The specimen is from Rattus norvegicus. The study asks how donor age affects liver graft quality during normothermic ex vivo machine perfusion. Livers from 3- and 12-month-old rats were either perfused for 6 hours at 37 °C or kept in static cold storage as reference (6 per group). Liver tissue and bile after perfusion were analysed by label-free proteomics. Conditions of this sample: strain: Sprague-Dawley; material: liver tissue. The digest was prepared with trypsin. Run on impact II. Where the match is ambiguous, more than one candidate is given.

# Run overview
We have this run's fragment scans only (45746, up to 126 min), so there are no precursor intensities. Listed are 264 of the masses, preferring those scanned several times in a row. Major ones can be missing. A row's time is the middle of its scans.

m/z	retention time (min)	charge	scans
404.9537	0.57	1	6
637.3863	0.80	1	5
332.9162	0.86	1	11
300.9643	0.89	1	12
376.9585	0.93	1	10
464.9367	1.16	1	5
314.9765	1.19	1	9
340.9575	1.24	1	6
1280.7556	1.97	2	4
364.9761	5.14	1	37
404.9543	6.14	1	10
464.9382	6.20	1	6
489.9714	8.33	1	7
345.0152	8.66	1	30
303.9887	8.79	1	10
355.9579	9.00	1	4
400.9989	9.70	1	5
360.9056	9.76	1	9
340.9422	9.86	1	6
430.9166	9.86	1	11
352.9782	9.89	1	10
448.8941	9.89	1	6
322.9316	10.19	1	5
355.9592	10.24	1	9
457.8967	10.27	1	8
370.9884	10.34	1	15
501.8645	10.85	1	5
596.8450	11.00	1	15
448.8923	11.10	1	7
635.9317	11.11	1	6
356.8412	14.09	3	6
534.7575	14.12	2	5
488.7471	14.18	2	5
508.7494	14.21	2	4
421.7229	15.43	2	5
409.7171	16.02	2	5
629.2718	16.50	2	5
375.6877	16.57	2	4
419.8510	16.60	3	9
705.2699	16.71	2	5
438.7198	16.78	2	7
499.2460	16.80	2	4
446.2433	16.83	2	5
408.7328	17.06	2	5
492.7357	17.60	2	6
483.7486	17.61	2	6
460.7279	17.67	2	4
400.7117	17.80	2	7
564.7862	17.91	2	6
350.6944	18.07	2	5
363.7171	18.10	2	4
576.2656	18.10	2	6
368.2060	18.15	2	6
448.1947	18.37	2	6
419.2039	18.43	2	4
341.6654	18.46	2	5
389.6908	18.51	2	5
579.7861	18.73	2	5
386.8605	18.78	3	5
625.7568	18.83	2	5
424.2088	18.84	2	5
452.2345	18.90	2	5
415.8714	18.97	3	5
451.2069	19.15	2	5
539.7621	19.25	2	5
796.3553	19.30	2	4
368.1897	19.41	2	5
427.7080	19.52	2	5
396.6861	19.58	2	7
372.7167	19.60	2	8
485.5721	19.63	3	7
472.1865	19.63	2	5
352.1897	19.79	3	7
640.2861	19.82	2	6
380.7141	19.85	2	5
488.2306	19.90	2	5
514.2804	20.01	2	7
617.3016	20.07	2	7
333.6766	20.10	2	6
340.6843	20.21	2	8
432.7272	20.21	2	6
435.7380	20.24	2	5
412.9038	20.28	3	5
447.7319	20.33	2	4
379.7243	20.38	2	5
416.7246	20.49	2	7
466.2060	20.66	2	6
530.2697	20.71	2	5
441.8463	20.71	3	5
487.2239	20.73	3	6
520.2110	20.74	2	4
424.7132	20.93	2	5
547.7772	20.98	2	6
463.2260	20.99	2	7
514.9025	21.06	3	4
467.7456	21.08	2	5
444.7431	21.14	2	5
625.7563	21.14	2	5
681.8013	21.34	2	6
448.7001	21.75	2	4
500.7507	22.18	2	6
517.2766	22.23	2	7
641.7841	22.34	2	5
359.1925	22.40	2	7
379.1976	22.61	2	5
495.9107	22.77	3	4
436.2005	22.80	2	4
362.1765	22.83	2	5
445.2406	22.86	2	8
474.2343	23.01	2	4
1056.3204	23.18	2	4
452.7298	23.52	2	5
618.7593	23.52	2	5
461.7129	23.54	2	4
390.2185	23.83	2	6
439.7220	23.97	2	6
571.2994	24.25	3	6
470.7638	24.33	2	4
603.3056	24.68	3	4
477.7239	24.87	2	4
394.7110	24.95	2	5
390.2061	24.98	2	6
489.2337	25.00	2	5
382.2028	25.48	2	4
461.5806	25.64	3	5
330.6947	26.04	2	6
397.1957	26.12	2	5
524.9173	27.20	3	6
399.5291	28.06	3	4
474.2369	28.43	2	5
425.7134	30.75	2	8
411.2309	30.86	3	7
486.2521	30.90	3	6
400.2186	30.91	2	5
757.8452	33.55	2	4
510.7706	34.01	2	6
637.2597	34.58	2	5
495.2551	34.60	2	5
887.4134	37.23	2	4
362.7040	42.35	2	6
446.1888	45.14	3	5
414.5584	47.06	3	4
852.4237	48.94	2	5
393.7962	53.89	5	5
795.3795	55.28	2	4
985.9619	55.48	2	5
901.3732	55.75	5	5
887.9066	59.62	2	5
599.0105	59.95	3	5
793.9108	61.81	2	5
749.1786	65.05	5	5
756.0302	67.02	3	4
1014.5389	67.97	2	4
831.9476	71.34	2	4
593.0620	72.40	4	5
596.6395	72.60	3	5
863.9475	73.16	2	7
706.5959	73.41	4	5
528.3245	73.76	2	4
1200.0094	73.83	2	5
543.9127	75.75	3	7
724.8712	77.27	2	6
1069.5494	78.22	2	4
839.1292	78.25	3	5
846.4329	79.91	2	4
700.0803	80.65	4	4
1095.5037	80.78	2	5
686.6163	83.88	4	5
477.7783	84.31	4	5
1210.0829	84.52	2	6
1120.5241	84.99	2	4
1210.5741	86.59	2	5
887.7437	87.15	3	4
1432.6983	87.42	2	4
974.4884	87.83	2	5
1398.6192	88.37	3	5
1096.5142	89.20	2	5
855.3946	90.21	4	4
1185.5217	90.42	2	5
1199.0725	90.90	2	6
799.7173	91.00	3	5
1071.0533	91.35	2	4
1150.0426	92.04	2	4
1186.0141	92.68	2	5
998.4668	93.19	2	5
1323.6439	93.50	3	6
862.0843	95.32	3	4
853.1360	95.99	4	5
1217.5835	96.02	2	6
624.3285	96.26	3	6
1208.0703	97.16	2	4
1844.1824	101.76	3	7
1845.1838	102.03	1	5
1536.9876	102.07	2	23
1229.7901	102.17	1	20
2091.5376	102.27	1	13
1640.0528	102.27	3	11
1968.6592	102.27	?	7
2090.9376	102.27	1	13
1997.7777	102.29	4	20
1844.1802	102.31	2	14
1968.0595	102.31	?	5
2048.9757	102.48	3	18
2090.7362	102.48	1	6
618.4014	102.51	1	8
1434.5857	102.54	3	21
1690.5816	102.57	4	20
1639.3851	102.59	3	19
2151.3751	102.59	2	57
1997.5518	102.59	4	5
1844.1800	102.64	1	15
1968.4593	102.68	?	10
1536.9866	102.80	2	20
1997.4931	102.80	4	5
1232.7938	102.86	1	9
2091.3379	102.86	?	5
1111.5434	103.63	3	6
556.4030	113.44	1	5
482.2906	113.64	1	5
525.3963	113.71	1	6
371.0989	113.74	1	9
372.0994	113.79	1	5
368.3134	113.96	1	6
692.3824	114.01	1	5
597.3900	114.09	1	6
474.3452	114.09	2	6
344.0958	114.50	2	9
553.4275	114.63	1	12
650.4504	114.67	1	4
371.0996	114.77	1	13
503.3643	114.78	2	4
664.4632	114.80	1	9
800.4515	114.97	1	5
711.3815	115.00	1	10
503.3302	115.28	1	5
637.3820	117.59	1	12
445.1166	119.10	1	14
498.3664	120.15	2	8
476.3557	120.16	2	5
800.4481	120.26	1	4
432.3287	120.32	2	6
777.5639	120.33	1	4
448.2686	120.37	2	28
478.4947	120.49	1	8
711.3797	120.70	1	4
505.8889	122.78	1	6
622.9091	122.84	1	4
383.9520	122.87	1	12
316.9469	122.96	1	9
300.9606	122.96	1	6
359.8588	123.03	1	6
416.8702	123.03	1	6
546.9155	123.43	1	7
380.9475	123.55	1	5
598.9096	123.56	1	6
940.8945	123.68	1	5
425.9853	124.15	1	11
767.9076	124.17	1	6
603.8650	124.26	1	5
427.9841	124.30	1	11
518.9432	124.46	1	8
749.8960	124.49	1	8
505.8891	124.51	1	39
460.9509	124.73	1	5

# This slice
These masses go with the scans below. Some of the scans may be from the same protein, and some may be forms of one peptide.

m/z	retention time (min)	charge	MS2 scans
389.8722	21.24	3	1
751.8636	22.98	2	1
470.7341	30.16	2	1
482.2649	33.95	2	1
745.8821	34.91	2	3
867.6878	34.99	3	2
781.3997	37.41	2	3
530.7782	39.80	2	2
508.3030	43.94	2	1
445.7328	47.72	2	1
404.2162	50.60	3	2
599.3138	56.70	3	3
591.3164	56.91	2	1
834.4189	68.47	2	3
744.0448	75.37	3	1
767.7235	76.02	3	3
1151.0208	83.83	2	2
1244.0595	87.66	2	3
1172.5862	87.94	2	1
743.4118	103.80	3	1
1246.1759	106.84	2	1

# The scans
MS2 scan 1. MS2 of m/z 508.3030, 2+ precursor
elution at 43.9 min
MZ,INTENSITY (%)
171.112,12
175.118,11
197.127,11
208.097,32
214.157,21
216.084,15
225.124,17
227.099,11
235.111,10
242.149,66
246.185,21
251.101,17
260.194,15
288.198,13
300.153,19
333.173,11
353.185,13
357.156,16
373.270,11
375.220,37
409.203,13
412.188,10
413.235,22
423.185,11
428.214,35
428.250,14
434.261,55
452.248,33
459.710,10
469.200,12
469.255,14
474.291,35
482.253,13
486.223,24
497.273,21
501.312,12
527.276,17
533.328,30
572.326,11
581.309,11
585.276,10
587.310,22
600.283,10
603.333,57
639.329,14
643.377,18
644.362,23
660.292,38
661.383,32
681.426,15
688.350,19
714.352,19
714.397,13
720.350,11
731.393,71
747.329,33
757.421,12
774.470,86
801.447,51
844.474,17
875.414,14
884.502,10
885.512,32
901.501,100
Candidate: IQLQVSSIK (0.90)
From: Omega-amidase NIT2 (Nit2, Q497B0)
Annotated peaks:
* 214.157 = a2
* 225.124 = b2-NH3
* 242.149 = b2
* 260.194 = y2
* 428.250 = LQVS internal
* 434.261 = y4
* 533.328 = y5
* 643.377 = y6-H2O
* 644.362 = y6-NH3
* 661.383 = y6
* 774.470 = y7
* 885.512 = y8-NH3

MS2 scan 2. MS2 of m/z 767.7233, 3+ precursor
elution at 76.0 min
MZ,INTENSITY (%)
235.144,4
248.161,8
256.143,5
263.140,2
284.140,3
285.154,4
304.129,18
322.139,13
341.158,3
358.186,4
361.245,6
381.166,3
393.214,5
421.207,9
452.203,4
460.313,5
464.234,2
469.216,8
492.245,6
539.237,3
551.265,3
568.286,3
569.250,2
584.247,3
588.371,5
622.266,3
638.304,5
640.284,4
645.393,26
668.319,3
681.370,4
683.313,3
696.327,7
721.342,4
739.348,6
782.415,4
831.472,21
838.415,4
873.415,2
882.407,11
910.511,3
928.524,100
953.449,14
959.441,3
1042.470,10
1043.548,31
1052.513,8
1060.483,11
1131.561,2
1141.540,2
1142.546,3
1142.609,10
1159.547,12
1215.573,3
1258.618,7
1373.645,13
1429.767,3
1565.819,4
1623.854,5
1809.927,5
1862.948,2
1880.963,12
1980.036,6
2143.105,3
Candidate: ASYVAWGHSTVVDPWGQVLTK (0.99)
From: Omega-amidase NIT2 (Nit2, Q497B0)
Annotated peaks:
* 235.144 = YV-CO internal
* 248.161 = y2
* 256.143 = PW-CO internal
* 263.140 = YV internal
* 284.140 = PW internal
* 285.154 = GQV internal
* 304.129 = b3-H2O
* 322.139 = b3
* 341.158 = PWG internal
* 361.245 = y3
* 381.166 = WGH internal
* 393.214 = a4
* 421.207 = b4
* 452.203 = AWGH internal
* 460.313 = y4
* 469.216 = PWGQ internal
* 492.245 = b5
* 568.286 = PWGQV internal
* 588.371 = y5
* 645.393 = y6
* 681.370 = PWGQVL internal
* 831.472 = y7
* 910.511 = y8-H2O
* 928.524 = y8
* 959.441 = b9
* 1042.470 = b10-H2O
* 1043.548 = y9
* 1060.483 = b10
* 1131.561 = a11
* 1141.540 = b11-H2O
* 1142.546 = b11-H2O iso1
* 1142.609 = y10
* 1159.547 = b11
* 1258.618 = b12
* 1373.645 = b13
* 1429.767 = y13
* 1623.854 = y15
* 1809.927 = y16
* 1862.948 = y17-H2O
* 1880.963 = y17
* 1980.036 = y18
* 2143.105 = y19

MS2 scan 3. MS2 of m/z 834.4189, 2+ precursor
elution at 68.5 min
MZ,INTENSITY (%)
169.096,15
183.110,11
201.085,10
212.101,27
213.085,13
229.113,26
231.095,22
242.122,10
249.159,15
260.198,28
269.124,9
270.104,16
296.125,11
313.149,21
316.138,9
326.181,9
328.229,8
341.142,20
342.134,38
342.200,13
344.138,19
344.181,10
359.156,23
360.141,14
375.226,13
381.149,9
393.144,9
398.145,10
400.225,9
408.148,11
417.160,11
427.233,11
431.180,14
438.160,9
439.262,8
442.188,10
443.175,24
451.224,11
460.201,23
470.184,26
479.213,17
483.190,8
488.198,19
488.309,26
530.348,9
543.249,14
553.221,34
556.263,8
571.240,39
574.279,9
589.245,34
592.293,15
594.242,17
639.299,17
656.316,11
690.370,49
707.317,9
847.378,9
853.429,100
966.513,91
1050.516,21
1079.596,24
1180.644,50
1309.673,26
Candidate: AGTEETILYSDIDLK (0.99)
From: Omega-amidase NIT2 (Nit2, Q497B0)
Annotated peaks:
* 212.101 = b3-H2O
* 213.085 = TE-H2O internal
* 231.095 = TE internal
* 260.198 = y2
* 341.142 = b4-H2O
* 342.200 = IDL internal
* 344.181 = ETI internal
* 359.156 = b4
* 360.141 = TEE internal
* 375.226 = y3
* 417.160 = GTEE internal
* 460.201 = a5
* 470.184 = b5-H2O
* 479.213 = LYSD internal
* 488.198 = b5
* 488.309 = y4
* 571.240 = b6-H2O
* 589.245 = b6
* 690.370 = y6
* 853.429 = y7
* 966.513 = y8
* 1079.596 = y9
* 1180.644 = y10
* 1309.673 = y11

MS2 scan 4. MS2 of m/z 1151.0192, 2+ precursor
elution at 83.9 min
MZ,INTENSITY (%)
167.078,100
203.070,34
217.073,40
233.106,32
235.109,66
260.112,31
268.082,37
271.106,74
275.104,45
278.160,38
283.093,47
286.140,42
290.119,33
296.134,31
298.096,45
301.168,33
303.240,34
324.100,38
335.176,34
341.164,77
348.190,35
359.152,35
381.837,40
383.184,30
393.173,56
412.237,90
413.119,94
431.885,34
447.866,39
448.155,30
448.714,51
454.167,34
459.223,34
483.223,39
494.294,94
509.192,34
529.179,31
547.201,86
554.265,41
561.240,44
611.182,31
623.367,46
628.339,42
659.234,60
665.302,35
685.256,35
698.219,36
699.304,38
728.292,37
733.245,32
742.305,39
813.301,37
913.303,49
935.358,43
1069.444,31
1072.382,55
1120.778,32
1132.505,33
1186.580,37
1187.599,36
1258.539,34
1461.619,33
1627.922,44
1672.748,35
Candidate: NSSEEEGPWVWNTYQAYLK (0.60)
From: Proline dehydrogenase (Prodh2, B0BNG1), if the peptide is right
Annotated peaks:
* 271.106 = b3-H2O
* 494.294 = y4
* 529.179 = b5-H2O
* 547.201 = b5
* 813.301 = b8-NH3
* 1186.580 = y9

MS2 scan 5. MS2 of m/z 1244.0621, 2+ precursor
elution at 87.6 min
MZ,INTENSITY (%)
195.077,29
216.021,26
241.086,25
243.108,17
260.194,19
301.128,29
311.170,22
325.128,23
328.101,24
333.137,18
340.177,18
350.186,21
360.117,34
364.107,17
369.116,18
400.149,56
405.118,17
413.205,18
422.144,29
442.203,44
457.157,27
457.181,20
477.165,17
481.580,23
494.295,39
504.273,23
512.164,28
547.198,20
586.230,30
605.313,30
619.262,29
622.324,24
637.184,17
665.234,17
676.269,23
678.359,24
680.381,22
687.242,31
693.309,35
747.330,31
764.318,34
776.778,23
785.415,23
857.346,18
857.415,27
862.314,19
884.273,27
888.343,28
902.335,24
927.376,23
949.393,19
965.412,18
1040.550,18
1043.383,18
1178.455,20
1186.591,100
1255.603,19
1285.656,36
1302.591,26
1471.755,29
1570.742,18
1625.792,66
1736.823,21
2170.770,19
Candidate: WNSSEEEGPWVWNTYQAYLK (0.90)
From: Proline dehydrogenase (Prodh2, B0BNG1)
Annotated peaks:
* 260.194 = y2
* 301.128 = b2
* 457.181 = b4-H2O
* 494.295 = y4
* 586.230 = b5-H2O
* 785.415 = y6
* 862.314 = b7
* 1186.591 = y9
* 1285.656 = y10
* 1471.755 = y11
* 1625.792 = y13
* 1736.823 = y14-H2O

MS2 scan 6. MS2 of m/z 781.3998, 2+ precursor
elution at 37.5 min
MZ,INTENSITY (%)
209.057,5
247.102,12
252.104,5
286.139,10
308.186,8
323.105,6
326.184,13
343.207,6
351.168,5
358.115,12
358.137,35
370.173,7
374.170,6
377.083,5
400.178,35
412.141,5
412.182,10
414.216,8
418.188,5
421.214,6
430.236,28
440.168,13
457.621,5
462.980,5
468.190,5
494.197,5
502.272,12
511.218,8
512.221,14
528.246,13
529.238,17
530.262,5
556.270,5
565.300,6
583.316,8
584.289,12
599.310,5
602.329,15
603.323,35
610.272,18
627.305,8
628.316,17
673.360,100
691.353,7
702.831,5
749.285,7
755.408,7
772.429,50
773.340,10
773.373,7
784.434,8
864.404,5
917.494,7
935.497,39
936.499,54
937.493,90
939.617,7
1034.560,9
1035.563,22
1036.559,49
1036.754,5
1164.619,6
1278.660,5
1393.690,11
Candidate: AVDNQVYVATASPAR (0.99)
From: Omega-amidase NIT2 (Nit2, Q497B0)
Annotated peaks:
* 286.139 = b3
* 326.184 = y3-NH3
* 343.207 = y3
* 358.137 = DNQ internal
* 400.178 = b4
* 430.236 = y4
* 511.218 = b5-NH3
* 528.246 = b5
* 599.310 = a6
* 602.329 = y6
* 610.272 = b6-NH3
* 627.305 = b6
* 673.360 = y7
* 755.408 = y8-NH3
* 772.429 = y8
* 773.340 = b7-NH3
* 917.494 = y9-H2O
* 935.497 = y9
* 1034.560 = y10

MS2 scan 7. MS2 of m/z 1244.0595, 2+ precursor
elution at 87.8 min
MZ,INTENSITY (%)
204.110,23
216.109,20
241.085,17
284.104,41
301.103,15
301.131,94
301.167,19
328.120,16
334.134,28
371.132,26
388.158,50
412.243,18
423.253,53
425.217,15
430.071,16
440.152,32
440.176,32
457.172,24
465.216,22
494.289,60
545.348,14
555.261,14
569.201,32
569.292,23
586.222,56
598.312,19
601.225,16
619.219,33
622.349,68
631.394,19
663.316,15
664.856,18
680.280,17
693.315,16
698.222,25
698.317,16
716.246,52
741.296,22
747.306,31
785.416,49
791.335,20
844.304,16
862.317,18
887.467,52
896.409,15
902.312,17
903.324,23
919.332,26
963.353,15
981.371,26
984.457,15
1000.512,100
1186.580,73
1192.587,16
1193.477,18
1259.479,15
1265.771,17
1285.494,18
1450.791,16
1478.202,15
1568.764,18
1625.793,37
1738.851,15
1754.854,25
The same precursor as scan 5 and at about the same time. The peaks in common include scan 5's b2, b7, y4, y6, y9 and y13.
Candidate: WNSSEEEGPWVWNTYQAYLK (0.99)
From: Proline dehydrogenase (Prodh2, B0BNG1)
Annotated peaks:
* 284.104 = b2-NH3
* 301.131 = b2
* 371.132 = b3-NH3
* 388.158 = b3
* 423.253 = y3
* 457.172 = b4-H2O
* 494.289 = y4
* 586.222 = b5-H2O
* 622.349 = y5
* 716.246 = b6-NH3
* 785.416 = y6
* 844.304 = b7-H2O
* 862.317 = b7
* 902.312 = b8-NH3
* 919.332 = b8
* 1000.512 = y8
* 1186.580 = y9
* 1568.764 = y12
* 1625.793 = y13
* 1754.854 = y14

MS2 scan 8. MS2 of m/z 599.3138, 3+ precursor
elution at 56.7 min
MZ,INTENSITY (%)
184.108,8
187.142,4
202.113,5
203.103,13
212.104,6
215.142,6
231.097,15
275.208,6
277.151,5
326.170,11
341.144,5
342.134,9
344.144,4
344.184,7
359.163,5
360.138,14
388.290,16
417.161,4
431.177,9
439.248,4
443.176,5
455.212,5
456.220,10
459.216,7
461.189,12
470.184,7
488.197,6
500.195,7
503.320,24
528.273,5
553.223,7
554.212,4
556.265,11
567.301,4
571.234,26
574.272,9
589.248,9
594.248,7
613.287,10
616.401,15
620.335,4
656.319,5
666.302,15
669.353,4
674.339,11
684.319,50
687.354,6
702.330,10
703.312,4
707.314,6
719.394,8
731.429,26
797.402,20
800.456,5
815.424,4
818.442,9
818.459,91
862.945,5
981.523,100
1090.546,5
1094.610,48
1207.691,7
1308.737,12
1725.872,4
Against scan 3, the neutral mass is about 128.10 Da heavier. Recurring here: that scan's b5 and b6. Shifted by that mass: that scan's y2 to 388.290 (y3 here), y3 to 503.320 (y4 here), y4 to 616.401 (y5 here), y6 to 818.459 (y7 here), y7 to 981.523 (y8 here).
Candidate: AGTEETILYSDIDLKK (0.99)
From: Omega-amidase NIT2 (Nit2, Q497B0)
Annotated peaks:
* 203.103 = TE-CO internal
* 212.104 = b3-H2O
* 231.097 = TE internal
* 275.208 = y2
* 326.170 = ETI-H2O internal
* 341.144 = b4-H2O
* 344.144 = DID internal
* 344.184 = ETI internal
* 360.138 = TEE internal
* 388.290 = y3
* 417.161 = GTEE internal
* 431.177 = SDID internal
* 461.189 = TEET internal
* 470.184 = b5-H2O
* 488.197 = b5
* 503.320 = y4
* 571.234 = b6-H2O
* 589.248 = b6
* 616.401 = y5
* 684.319 = b7-H2O
* 702.330 = b7
* 719.394 = y12++
* 731.429 = y6
* 797.402 = b8-H2O
* 800.456 = y7-H2O
* 818.459 = y7
* 862.945 = y15++
* 981.523 = y8
* 1094.610 = y9
* 1207.691 = y10
* 1308.737 = y11

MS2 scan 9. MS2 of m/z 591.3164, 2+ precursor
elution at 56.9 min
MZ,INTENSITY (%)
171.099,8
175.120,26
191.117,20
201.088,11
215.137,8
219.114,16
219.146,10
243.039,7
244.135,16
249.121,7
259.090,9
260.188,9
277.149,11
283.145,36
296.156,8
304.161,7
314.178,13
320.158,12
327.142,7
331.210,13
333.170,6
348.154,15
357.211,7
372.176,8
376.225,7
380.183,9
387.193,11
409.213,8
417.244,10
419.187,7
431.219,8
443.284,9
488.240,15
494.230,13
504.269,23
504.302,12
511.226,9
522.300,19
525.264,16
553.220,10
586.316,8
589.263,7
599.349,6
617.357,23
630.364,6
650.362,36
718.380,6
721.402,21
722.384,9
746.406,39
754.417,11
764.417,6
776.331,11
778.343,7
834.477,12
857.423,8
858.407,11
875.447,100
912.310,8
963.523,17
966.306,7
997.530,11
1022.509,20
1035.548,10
Candidate: FAELAQIYAR (0.99)
From: Omega-amidase NIT2 (Nit2, Q497B0)
Annotated peaks:
* 175.120 = y1
* 191.117 = a2
* 219.114 = b2
* 320.158 = a3
* 348.154 = b3
* 409.213 = y3
* 522.300 = y4
* 650.362 = y5
* 721.402 = y6
* 834.477 = y7
* 963.523 = y8

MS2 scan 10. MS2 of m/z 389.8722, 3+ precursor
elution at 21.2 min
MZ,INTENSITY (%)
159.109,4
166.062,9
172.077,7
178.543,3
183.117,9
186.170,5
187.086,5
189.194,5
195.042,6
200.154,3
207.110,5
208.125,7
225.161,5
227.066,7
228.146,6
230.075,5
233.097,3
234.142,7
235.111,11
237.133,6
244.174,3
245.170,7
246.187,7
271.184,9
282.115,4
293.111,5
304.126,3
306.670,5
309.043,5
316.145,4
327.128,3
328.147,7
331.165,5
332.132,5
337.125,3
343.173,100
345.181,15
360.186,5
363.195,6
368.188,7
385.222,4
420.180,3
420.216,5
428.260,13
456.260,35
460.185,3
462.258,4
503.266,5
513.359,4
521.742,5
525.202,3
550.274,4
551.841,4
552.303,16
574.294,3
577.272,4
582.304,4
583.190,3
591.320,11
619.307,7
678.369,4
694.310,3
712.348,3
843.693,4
Candidate: RADLYSVESK (0.90)
From: Omega-amidase NIT2 (Nit2, Q497B0)
Annotated peaks:
* 200.154 = a2
* 228.146 = b2
* 234.142 = y2
* 343.173 = b3
* 345.181 = y3-H2O
* 428.260 = a4
* 456.260 = b4
* 462.258 = y4
* 712.348 = y6

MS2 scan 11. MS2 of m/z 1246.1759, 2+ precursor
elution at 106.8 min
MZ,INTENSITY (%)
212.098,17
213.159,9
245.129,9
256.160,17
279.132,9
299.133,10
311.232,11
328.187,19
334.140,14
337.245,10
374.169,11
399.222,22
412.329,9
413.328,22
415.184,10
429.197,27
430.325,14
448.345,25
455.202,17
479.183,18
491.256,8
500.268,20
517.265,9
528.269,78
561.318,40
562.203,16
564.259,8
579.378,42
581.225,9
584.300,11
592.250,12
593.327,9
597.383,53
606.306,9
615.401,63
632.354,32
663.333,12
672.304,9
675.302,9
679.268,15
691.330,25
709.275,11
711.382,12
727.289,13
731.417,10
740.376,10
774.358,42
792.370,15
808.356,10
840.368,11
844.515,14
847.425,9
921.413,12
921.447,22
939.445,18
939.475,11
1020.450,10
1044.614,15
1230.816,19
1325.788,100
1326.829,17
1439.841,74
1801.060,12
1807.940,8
Candidate: LVDAEYTFINPALSLLVAALAMR (0.99)
From: Proline dehydrogenase (Prodh2, B0BNG1)
Annotated peaks:
* 213.159 = b2
* 328.187 = b3
* 399.222 = b4
* 415.184 = VDAE internal
* 500.268 = a5
* 528.269 = b5
* 561.318 = y5
* 632.354 = y6
* 663.333 = a6
* 691.330 = b6
* 731.417 = y7
* 774.358 = b7-H2O
* 792.370 = b7
* 844.515 = y8
* 921.447 = b8-H2O
* 939.445 = b8
* 1044.614 = y10
* 1325.788 = y13
* 1439.841 = y14
* 1801.060 = y17

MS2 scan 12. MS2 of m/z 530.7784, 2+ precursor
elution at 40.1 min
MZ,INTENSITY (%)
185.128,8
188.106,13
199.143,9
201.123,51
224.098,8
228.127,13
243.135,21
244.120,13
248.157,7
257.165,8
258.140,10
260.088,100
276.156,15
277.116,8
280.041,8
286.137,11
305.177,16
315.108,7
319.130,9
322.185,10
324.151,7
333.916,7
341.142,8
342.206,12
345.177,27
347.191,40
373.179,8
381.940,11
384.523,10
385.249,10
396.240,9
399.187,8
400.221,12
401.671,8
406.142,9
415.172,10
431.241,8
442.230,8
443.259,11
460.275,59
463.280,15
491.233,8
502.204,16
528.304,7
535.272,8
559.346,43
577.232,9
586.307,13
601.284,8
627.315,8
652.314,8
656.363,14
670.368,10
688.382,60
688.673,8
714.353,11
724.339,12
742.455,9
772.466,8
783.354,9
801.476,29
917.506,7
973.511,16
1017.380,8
Candidate: SGDLEVLAEK (0.99)
From: Acidic leucine-rich nuclear phosphoprotein 32 family member A (Anp32a, P49911)
Annotated peaks:
* 185.128 = LA internal
* 243.135 = LE internal
* 258.140 = y2-H2O
* 260.088 = b3
* 276.156 = y2
* 345.177 = a4
* 347.191 = y3
* 373.179 = b4
* 460.275 = y4
* 559.346 = y5
* 601.284 = b6
* 670.368 = y6-H2O
* 688.382 = y6
* 714.353 = b7
* 801.476 = y7
* 973.511 = y9

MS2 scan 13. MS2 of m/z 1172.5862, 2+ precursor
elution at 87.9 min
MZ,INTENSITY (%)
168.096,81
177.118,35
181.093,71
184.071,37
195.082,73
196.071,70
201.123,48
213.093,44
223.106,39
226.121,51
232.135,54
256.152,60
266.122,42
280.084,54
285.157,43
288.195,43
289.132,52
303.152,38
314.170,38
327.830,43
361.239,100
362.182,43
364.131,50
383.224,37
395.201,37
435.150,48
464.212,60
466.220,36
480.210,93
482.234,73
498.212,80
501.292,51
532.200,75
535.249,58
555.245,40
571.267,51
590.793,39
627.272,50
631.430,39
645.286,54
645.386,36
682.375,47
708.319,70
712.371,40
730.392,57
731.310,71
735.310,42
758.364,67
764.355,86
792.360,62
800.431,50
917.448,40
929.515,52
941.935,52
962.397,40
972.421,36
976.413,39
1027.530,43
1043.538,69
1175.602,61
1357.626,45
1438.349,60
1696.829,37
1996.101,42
Candidate: [Carbamyl]-ASYVAWGHSTVVDPWGQVLTK (0.40)
From: Omega-amidase NIT2 (Nit2, Q497B0), if the peptide is right
Annotated peaks:
* 184.071 = b2-H2O
* 361.239 = y3
* 464.212 = b4
* 535.249 = b5
* 645.386 = y6
* 1043.538 = y9

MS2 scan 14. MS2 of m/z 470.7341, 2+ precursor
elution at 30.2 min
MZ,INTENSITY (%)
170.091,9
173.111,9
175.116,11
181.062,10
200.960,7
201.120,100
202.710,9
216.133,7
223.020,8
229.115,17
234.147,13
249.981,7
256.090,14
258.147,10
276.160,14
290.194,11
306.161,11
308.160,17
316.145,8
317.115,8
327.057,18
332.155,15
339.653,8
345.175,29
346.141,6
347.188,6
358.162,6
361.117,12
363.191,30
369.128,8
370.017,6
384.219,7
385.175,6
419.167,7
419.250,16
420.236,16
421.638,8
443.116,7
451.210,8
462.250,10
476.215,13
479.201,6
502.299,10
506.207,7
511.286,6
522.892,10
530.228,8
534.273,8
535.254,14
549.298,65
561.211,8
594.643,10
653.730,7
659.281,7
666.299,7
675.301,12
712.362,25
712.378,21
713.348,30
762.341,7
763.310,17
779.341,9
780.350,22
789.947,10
Relative to scan 10, the neutral mass is about 227.14 Da lighter. Shared peaks include that scan's y2, y4 and y6. Moved by the same mass: that scan's b4 to 229.115 (b2 here).
Candidate: DLYSVESK (0.99)
From: Omega-amidase NIT2 (Nit2, Q497B0)
Annotated peaks:
* 201.120 = a2
* 216.133 = y2-H2O
* 229.115 = b2
* 234.147 = y2
* 345.175 = y3-H2O
* 363.191 = y3
* 462.250 = y4
* 549.298 = y5
* 712.362 = y6

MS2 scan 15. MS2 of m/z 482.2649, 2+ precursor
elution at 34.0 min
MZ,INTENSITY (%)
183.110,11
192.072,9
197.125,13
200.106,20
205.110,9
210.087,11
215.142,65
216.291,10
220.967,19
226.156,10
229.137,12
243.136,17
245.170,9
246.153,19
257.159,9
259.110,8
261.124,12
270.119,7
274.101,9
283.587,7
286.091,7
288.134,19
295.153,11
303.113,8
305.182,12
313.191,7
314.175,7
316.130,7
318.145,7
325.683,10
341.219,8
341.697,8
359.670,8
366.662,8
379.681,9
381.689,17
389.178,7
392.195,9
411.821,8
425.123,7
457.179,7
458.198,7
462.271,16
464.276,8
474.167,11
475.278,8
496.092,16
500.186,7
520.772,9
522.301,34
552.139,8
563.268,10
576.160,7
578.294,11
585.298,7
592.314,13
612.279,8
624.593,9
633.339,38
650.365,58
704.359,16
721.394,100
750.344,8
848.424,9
Against scan 9, the neutral mass is about 218.10 Da lighter. The peaks in common include scan 9's y4, y5 and y6.
Candidate: ELAQIYAR (0.85)
From: Omega-amidase NIT2 (Nit2, Q497B0)
Annotated peaks:
* 215.142 = a2
* 243.136 = b2
* 246.153 = y2
* 314.175 = b3
* 325.683 = y5++
* 392.195 = y3-NH3
* 522.301 = y4
* 633.339 = y5-NH3
* 650.365 = y5
* 704.359 = y6-NH3
* 721.394 = y6

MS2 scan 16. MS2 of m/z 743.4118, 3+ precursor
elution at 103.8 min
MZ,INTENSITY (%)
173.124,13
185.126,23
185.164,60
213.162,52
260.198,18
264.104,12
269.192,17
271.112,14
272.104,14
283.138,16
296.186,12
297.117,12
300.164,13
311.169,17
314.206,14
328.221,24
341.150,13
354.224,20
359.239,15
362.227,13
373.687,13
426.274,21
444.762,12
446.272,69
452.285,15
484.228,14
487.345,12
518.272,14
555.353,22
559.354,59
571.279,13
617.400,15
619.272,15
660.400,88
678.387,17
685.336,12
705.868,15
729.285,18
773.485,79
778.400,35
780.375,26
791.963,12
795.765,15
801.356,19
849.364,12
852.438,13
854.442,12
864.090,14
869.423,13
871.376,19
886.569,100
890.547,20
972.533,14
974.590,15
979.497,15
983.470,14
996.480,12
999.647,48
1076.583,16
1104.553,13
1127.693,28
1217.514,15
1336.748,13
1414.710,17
Candidate: LVTMSTYYAAQLLLTLSALR (0.99)
From: Lysoplasmalogenase TMEM86B (Tmem86b, B0BNF0)
Annotated peaks:
* 185.126 = AL internal
* 185.164 = a2
* 213.162 = b2
* 314.206 = b3
* 328.221 = LLT internal
* 359.239 = y3
* 446.272 = y4
* 555.353 = y10-H2O++
* 559.354 = y5
* 660.400 = y6
* 773.485 = y7
* 886.569 = y8
* 999.647 = y9

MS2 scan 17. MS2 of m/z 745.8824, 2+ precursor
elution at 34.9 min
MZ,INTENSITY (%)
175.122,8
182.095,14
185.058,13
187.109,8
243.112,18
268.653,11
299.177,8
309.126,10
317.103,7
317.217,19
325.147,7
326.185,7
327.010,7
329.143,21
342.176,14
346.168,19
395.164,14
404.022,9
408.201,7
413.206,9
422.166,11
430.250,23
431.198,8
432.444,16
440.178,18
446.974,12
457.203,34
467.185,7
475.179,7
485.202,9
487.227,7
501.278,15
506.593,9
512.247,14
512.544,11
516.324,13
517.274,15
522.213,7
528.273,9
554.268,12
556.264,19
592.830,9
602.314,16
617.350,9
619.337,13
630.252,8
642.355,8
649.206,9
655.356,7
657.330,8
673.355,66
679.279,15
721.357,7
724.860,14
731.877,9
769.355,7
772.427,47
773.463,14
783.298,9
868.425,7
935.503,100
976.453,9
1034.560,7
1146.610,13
Against scan 6, the neutral mass is about 71.03 Da lighter. The peaks in common include that scan's y6, y7, y8, y9 and y10. Shifted by that mass: that scan's b4 to 329.143 (b3 here), b5 to 457.203 (b4 here), b6 to 556.264 (b5 here).
Candidate: VDNQVYVATASPAR (0.99)
From: Omega-amidase NIT2 (Nit2, Q497B0)
Annotated peaks:
* 175.122 = y1
* 187.109 = a2
* 326.185 = y3-NH3
* 329.143 = b3
* 342.176 = NQV internal
* 440.178 = b4-NH3
* 457.203 = b4
* 501.278 = y5
* 528.273 = a5
* 556.264 = b5
* 602.314 = y6
* 655.356 = y7-H2O
* 673.355 = y7
* 772.427 = y8
* 935.503 = y9
* 1034.560 = y10

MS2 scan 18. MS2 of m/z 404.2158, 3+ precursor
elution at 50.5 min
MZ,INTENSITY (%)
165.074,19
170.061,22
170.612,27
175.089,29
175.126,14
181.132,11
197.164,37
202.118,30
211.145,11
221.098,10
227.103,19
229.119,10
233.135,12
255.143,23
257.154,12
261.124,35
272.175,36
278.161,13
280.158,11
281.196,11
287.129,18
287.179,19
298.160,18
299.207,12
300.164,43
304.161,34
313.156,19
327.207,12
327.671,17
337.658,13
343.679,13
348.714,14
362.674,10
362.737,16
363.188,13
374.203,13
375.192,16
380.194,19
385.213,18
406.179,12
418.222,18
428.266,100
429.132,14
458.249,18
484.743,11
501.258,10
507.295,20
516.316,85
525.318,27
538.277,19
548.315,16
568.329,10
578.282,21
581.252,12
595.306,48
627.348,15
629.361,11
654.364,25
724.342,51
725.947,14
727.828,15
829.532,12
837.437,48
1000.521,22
Candidate: IPYIEHWPR (0.99)
From: Ubiquinone biosynthesis protein COQ9, mitochondrial (Coq9, Q68FT1)
Annotated peaks:
* 211.145 = b2
* 255.143 = y2-NH3
* 272.175 = y2
* 298.160 = y4++
* 362.674 = y5++
* 374.203 = b3
* 380.194 = IEH internal
* 458.249 = y3
* 578.282 = y4-NH3
* 595.306 = y4
* 724.342 = y5
* 837.437 = y6

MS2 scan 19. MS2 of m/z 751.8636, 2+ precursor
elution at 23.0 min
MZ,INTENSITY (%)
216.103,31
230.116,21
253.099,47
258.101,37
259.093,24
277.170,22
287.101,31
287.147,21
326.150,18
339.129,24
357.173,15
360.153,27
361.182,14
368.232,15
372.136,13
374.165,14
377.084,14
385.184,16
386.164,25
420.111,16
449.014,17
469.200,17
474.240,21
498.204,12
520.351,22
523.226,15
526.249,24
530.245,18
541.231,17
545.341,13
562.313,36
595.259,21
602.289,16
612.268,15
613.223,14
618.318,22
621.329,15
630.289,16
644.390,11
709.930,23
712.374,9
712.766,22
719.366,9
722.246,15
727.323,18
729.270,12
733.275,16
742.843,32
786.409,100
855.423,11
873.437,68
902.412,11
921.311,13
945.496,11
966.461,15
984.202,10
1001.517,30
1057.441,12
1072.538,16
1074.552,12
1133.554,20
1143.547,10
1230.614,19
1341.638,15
Candidate: SGQSAAGASPAGGIDTR (0.90)
From: Filamin A (Flna, A0A8I5ZV49)
Annotated peaks:
* 360.153 = b4
* 374.165 = y3-NH3
* 541.231 = b7-H2O
* 602.289 = a8
* 612.268 = b8-H2O
* 618.318 = y6
* 630.289 = b8
* 742.843 = p-H2O++
* 786.409 = y8
* 855.423 = y9-H2O
* 873.437 = y9
* 1001.517 = y11
* 1072.538 = y12
* 1230.614 = y14
* 1341.638 = y15-NH3

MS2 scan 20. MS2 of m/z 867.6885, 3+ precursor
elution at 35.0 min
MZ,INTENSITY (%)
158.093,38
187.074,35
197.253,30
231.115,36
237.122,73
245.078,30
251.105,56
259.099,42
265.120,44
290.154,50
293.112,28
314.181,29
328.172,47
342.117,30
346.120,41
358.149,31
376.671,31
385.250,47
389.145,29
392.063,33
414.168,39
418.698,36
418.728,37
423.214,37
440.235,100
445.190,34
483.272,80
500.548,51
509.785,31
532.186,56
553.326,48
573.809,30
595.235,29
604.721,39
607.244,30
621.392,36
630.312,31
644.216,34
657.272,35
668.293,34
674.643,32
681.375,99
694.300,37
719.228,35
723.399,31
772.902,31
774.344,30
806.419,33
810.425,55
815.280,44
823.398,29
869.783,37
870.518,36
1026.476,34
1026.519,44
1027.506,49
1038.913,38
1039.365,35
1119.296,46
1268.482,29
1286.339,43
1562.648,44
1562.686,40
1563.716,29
Candidate: YTDQSGEEEEDYESEEQIQHR (0.90)
From: Ubiquinone biosynthesis protein COQ9, mitochondrial (Coq9, Q68FT1)
Annotated peaks:
* 158.093 = y1-NH3
* 237.122 = a2
* 265.120 = b2
* 423.214 = y3-NH3
* 440.235 = y3
* 553.326 = y4
* 595.235 = b5
* 681.375 = y5
* 810.425 = y6
* 1026.476 = y8
* 1038.913 = y17-NH3++
* 1039.365 = b9
* 1562.686 = y12

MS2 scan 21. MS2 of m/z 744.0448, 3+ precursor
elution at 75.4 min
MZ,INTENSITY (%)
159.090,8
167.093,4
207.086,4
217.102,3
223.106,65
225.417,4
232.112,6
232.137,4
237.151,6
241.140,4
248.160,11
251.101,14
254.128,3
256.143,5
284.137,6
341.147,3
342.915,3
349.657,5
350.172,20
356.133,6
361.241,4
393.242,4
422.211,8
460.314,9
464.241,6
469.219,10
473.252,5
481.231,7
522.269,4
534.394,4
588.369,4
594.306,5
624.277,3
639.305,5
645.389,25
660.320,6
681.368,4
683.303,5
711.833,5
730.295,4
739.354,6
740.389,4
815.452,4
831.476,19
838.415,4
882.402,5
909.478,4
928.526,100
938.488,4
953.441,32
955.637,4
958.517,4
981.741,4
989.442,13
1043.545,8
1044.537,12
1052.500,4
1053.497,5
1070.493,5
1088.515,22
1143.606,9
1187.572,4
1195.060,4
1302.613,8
Relative to scan 2, the neutral mass is about 71.04 Da lighter. The peaks in common include scan 2's y2, y3, y4, y5, y6, y7, y8 and y9. Moved by the same mass: scan 2's b3 to 251.101 (b2 here), b4 to 350.172 (b3 here), b10 to 989.442 (b9 here), b11 to 1088.515 (b10 here), b12 to 1187.572 (b11 here).
Candidate: SYVAWGHSTVVDPWGQVLTK (0.99)
From: Omega-amidase NIT2 (Nit2, Q497B0)
Annotated peaks:
* 159.090 = imm W
* 223.106 = a2
* 248.160 = y2
* 251.101 = b2
* 256.143 = PW-CO internal
* 284.137 = PW internal
* 350.172 = b3
* 361.241 = y3
* 460.314 = y4
* 469.219 = PWGQ internal
* 588.369 = y5
* 594.306 = b11++
* 645.389 = y6
* 681.368 = PWGQVL internal
* 831.476 = y7
* 928.526 = y8
* 989.442 = b9
* 1043.545 = y9
* 1070.493 = b10-H2O
* 1088.515 = b10
* 1187.572 = b11
* 1302.613 = b12

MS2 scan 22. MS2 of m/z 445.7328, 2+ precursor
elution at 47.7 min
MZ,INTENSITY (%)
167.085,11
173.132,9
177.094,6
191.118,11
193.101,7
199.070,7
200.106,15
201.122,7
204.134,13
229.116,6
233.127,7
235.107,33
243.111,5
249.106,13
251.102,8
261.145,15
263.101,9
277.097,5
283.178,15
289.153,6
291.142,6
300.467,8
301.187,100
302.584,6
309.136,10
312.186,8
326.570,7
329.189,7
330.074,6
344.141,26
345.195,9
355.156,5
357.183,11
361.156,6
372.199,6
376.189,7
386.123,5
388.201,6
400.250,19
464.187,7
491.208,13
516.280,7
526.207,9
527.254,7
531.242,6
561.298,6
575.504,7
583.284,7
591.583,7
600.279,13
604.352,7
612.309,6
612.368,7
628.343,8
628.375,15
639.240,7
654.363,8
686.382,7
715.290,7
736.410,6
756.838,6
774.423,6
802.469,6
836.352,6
Candidate: FDIDVPGK (0.98)
From: Omega-amidase NIT2 (Nit2, Q497B0)
Annotated peaks:
* 204.134 = y2
* 235.107 = a2
* 263.101 = b2
* 283.178 = y3-H2O
* 301.187 = y3
* 372.199 = y7++
* 376.189 = b3
* 400.250 = y4
* 491.208 = b4
* 628.375 = y6

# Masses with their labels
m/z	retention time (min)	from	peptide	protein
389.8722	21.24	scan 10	RADLYSVESK	Nit2
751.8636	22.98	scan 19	SGQSAAGASPAGGIDTR	Flna
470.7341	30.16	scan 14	DLYSVESK	Nit2
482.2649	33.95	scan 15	ELAQIYAR	Nit2
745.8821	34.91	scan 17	VDNQVYVATASPAR	Nit2
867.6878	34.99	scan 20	YTDQSGEEEEDYESEEQIQHR	Coq9
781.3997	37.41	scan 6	AVDNQVYVATASPAR	Nit2
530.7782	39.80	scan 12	SGDLEVLAEK	Anp32a
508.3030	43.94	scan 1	IQLQVSSIK	Nit2
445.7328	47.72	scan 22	FDIDVPGK	Nit2
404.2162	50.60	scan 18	IPYIEHWPR	Coq9
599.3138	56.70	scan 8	AGTEETILYSDIDLKK	Nit2
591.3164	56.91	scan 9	FAELAQIYAR	Nit2
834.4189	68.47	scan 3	AGTEETILYSDIDLK	Nit2
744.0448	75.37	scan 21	SYVAWGHSTVVDPWGQVLTK	Nit2
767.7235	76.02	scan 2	ASYVAWGHSTVVDPWGQVLTK	Nit2
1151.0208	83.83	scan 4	NSSEEEGPWVWNTYQAYLK (uncertain)	Prodh2, if the peptide is right
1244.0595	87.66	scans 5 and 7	WNSSEEEGPWVWNTYQAYLK	Prodh2
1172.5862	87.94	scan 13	[Carbamyl]-ASYVAWGHSTVVDPWGQVLTK (only a guess)	Nit2, if the peptide is right
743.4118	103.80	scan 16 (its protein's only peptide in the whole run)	LVTMSTYYAAQLLLTLSALR	Tmem86b (rests on one peptide)
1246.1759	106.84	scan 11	LVDAEYTFINPALSLLVAALAMR	Prodh2

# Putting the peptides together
- Scans 1, 2, 3, 6, 8, 9, 10, 14, 15, 17, 21 and 22: 12 peptides of Omega-amidase NIT2 (Nit2, Q497B0). These scans cover residues 9-17, 116-123, 158-167, 196-210, 214-250 and 265-274 of its 276 residues. Scan 13 may belong here too.
- Scans 5, 7 and 11: 2 peptides of Proline dehydrogenase (Prodh2, B0BNG1). These scans cover residues 236-278 of its 456 residues. Scan 4 may belong here too.
- Scans 18 and 20: 2 peptides of Ubiquinone biosynthesis protein COQ9, mitochondrial (Coq9, Q68FT1). These scans cover residues 76-96 and 188-196 of its 312 residues.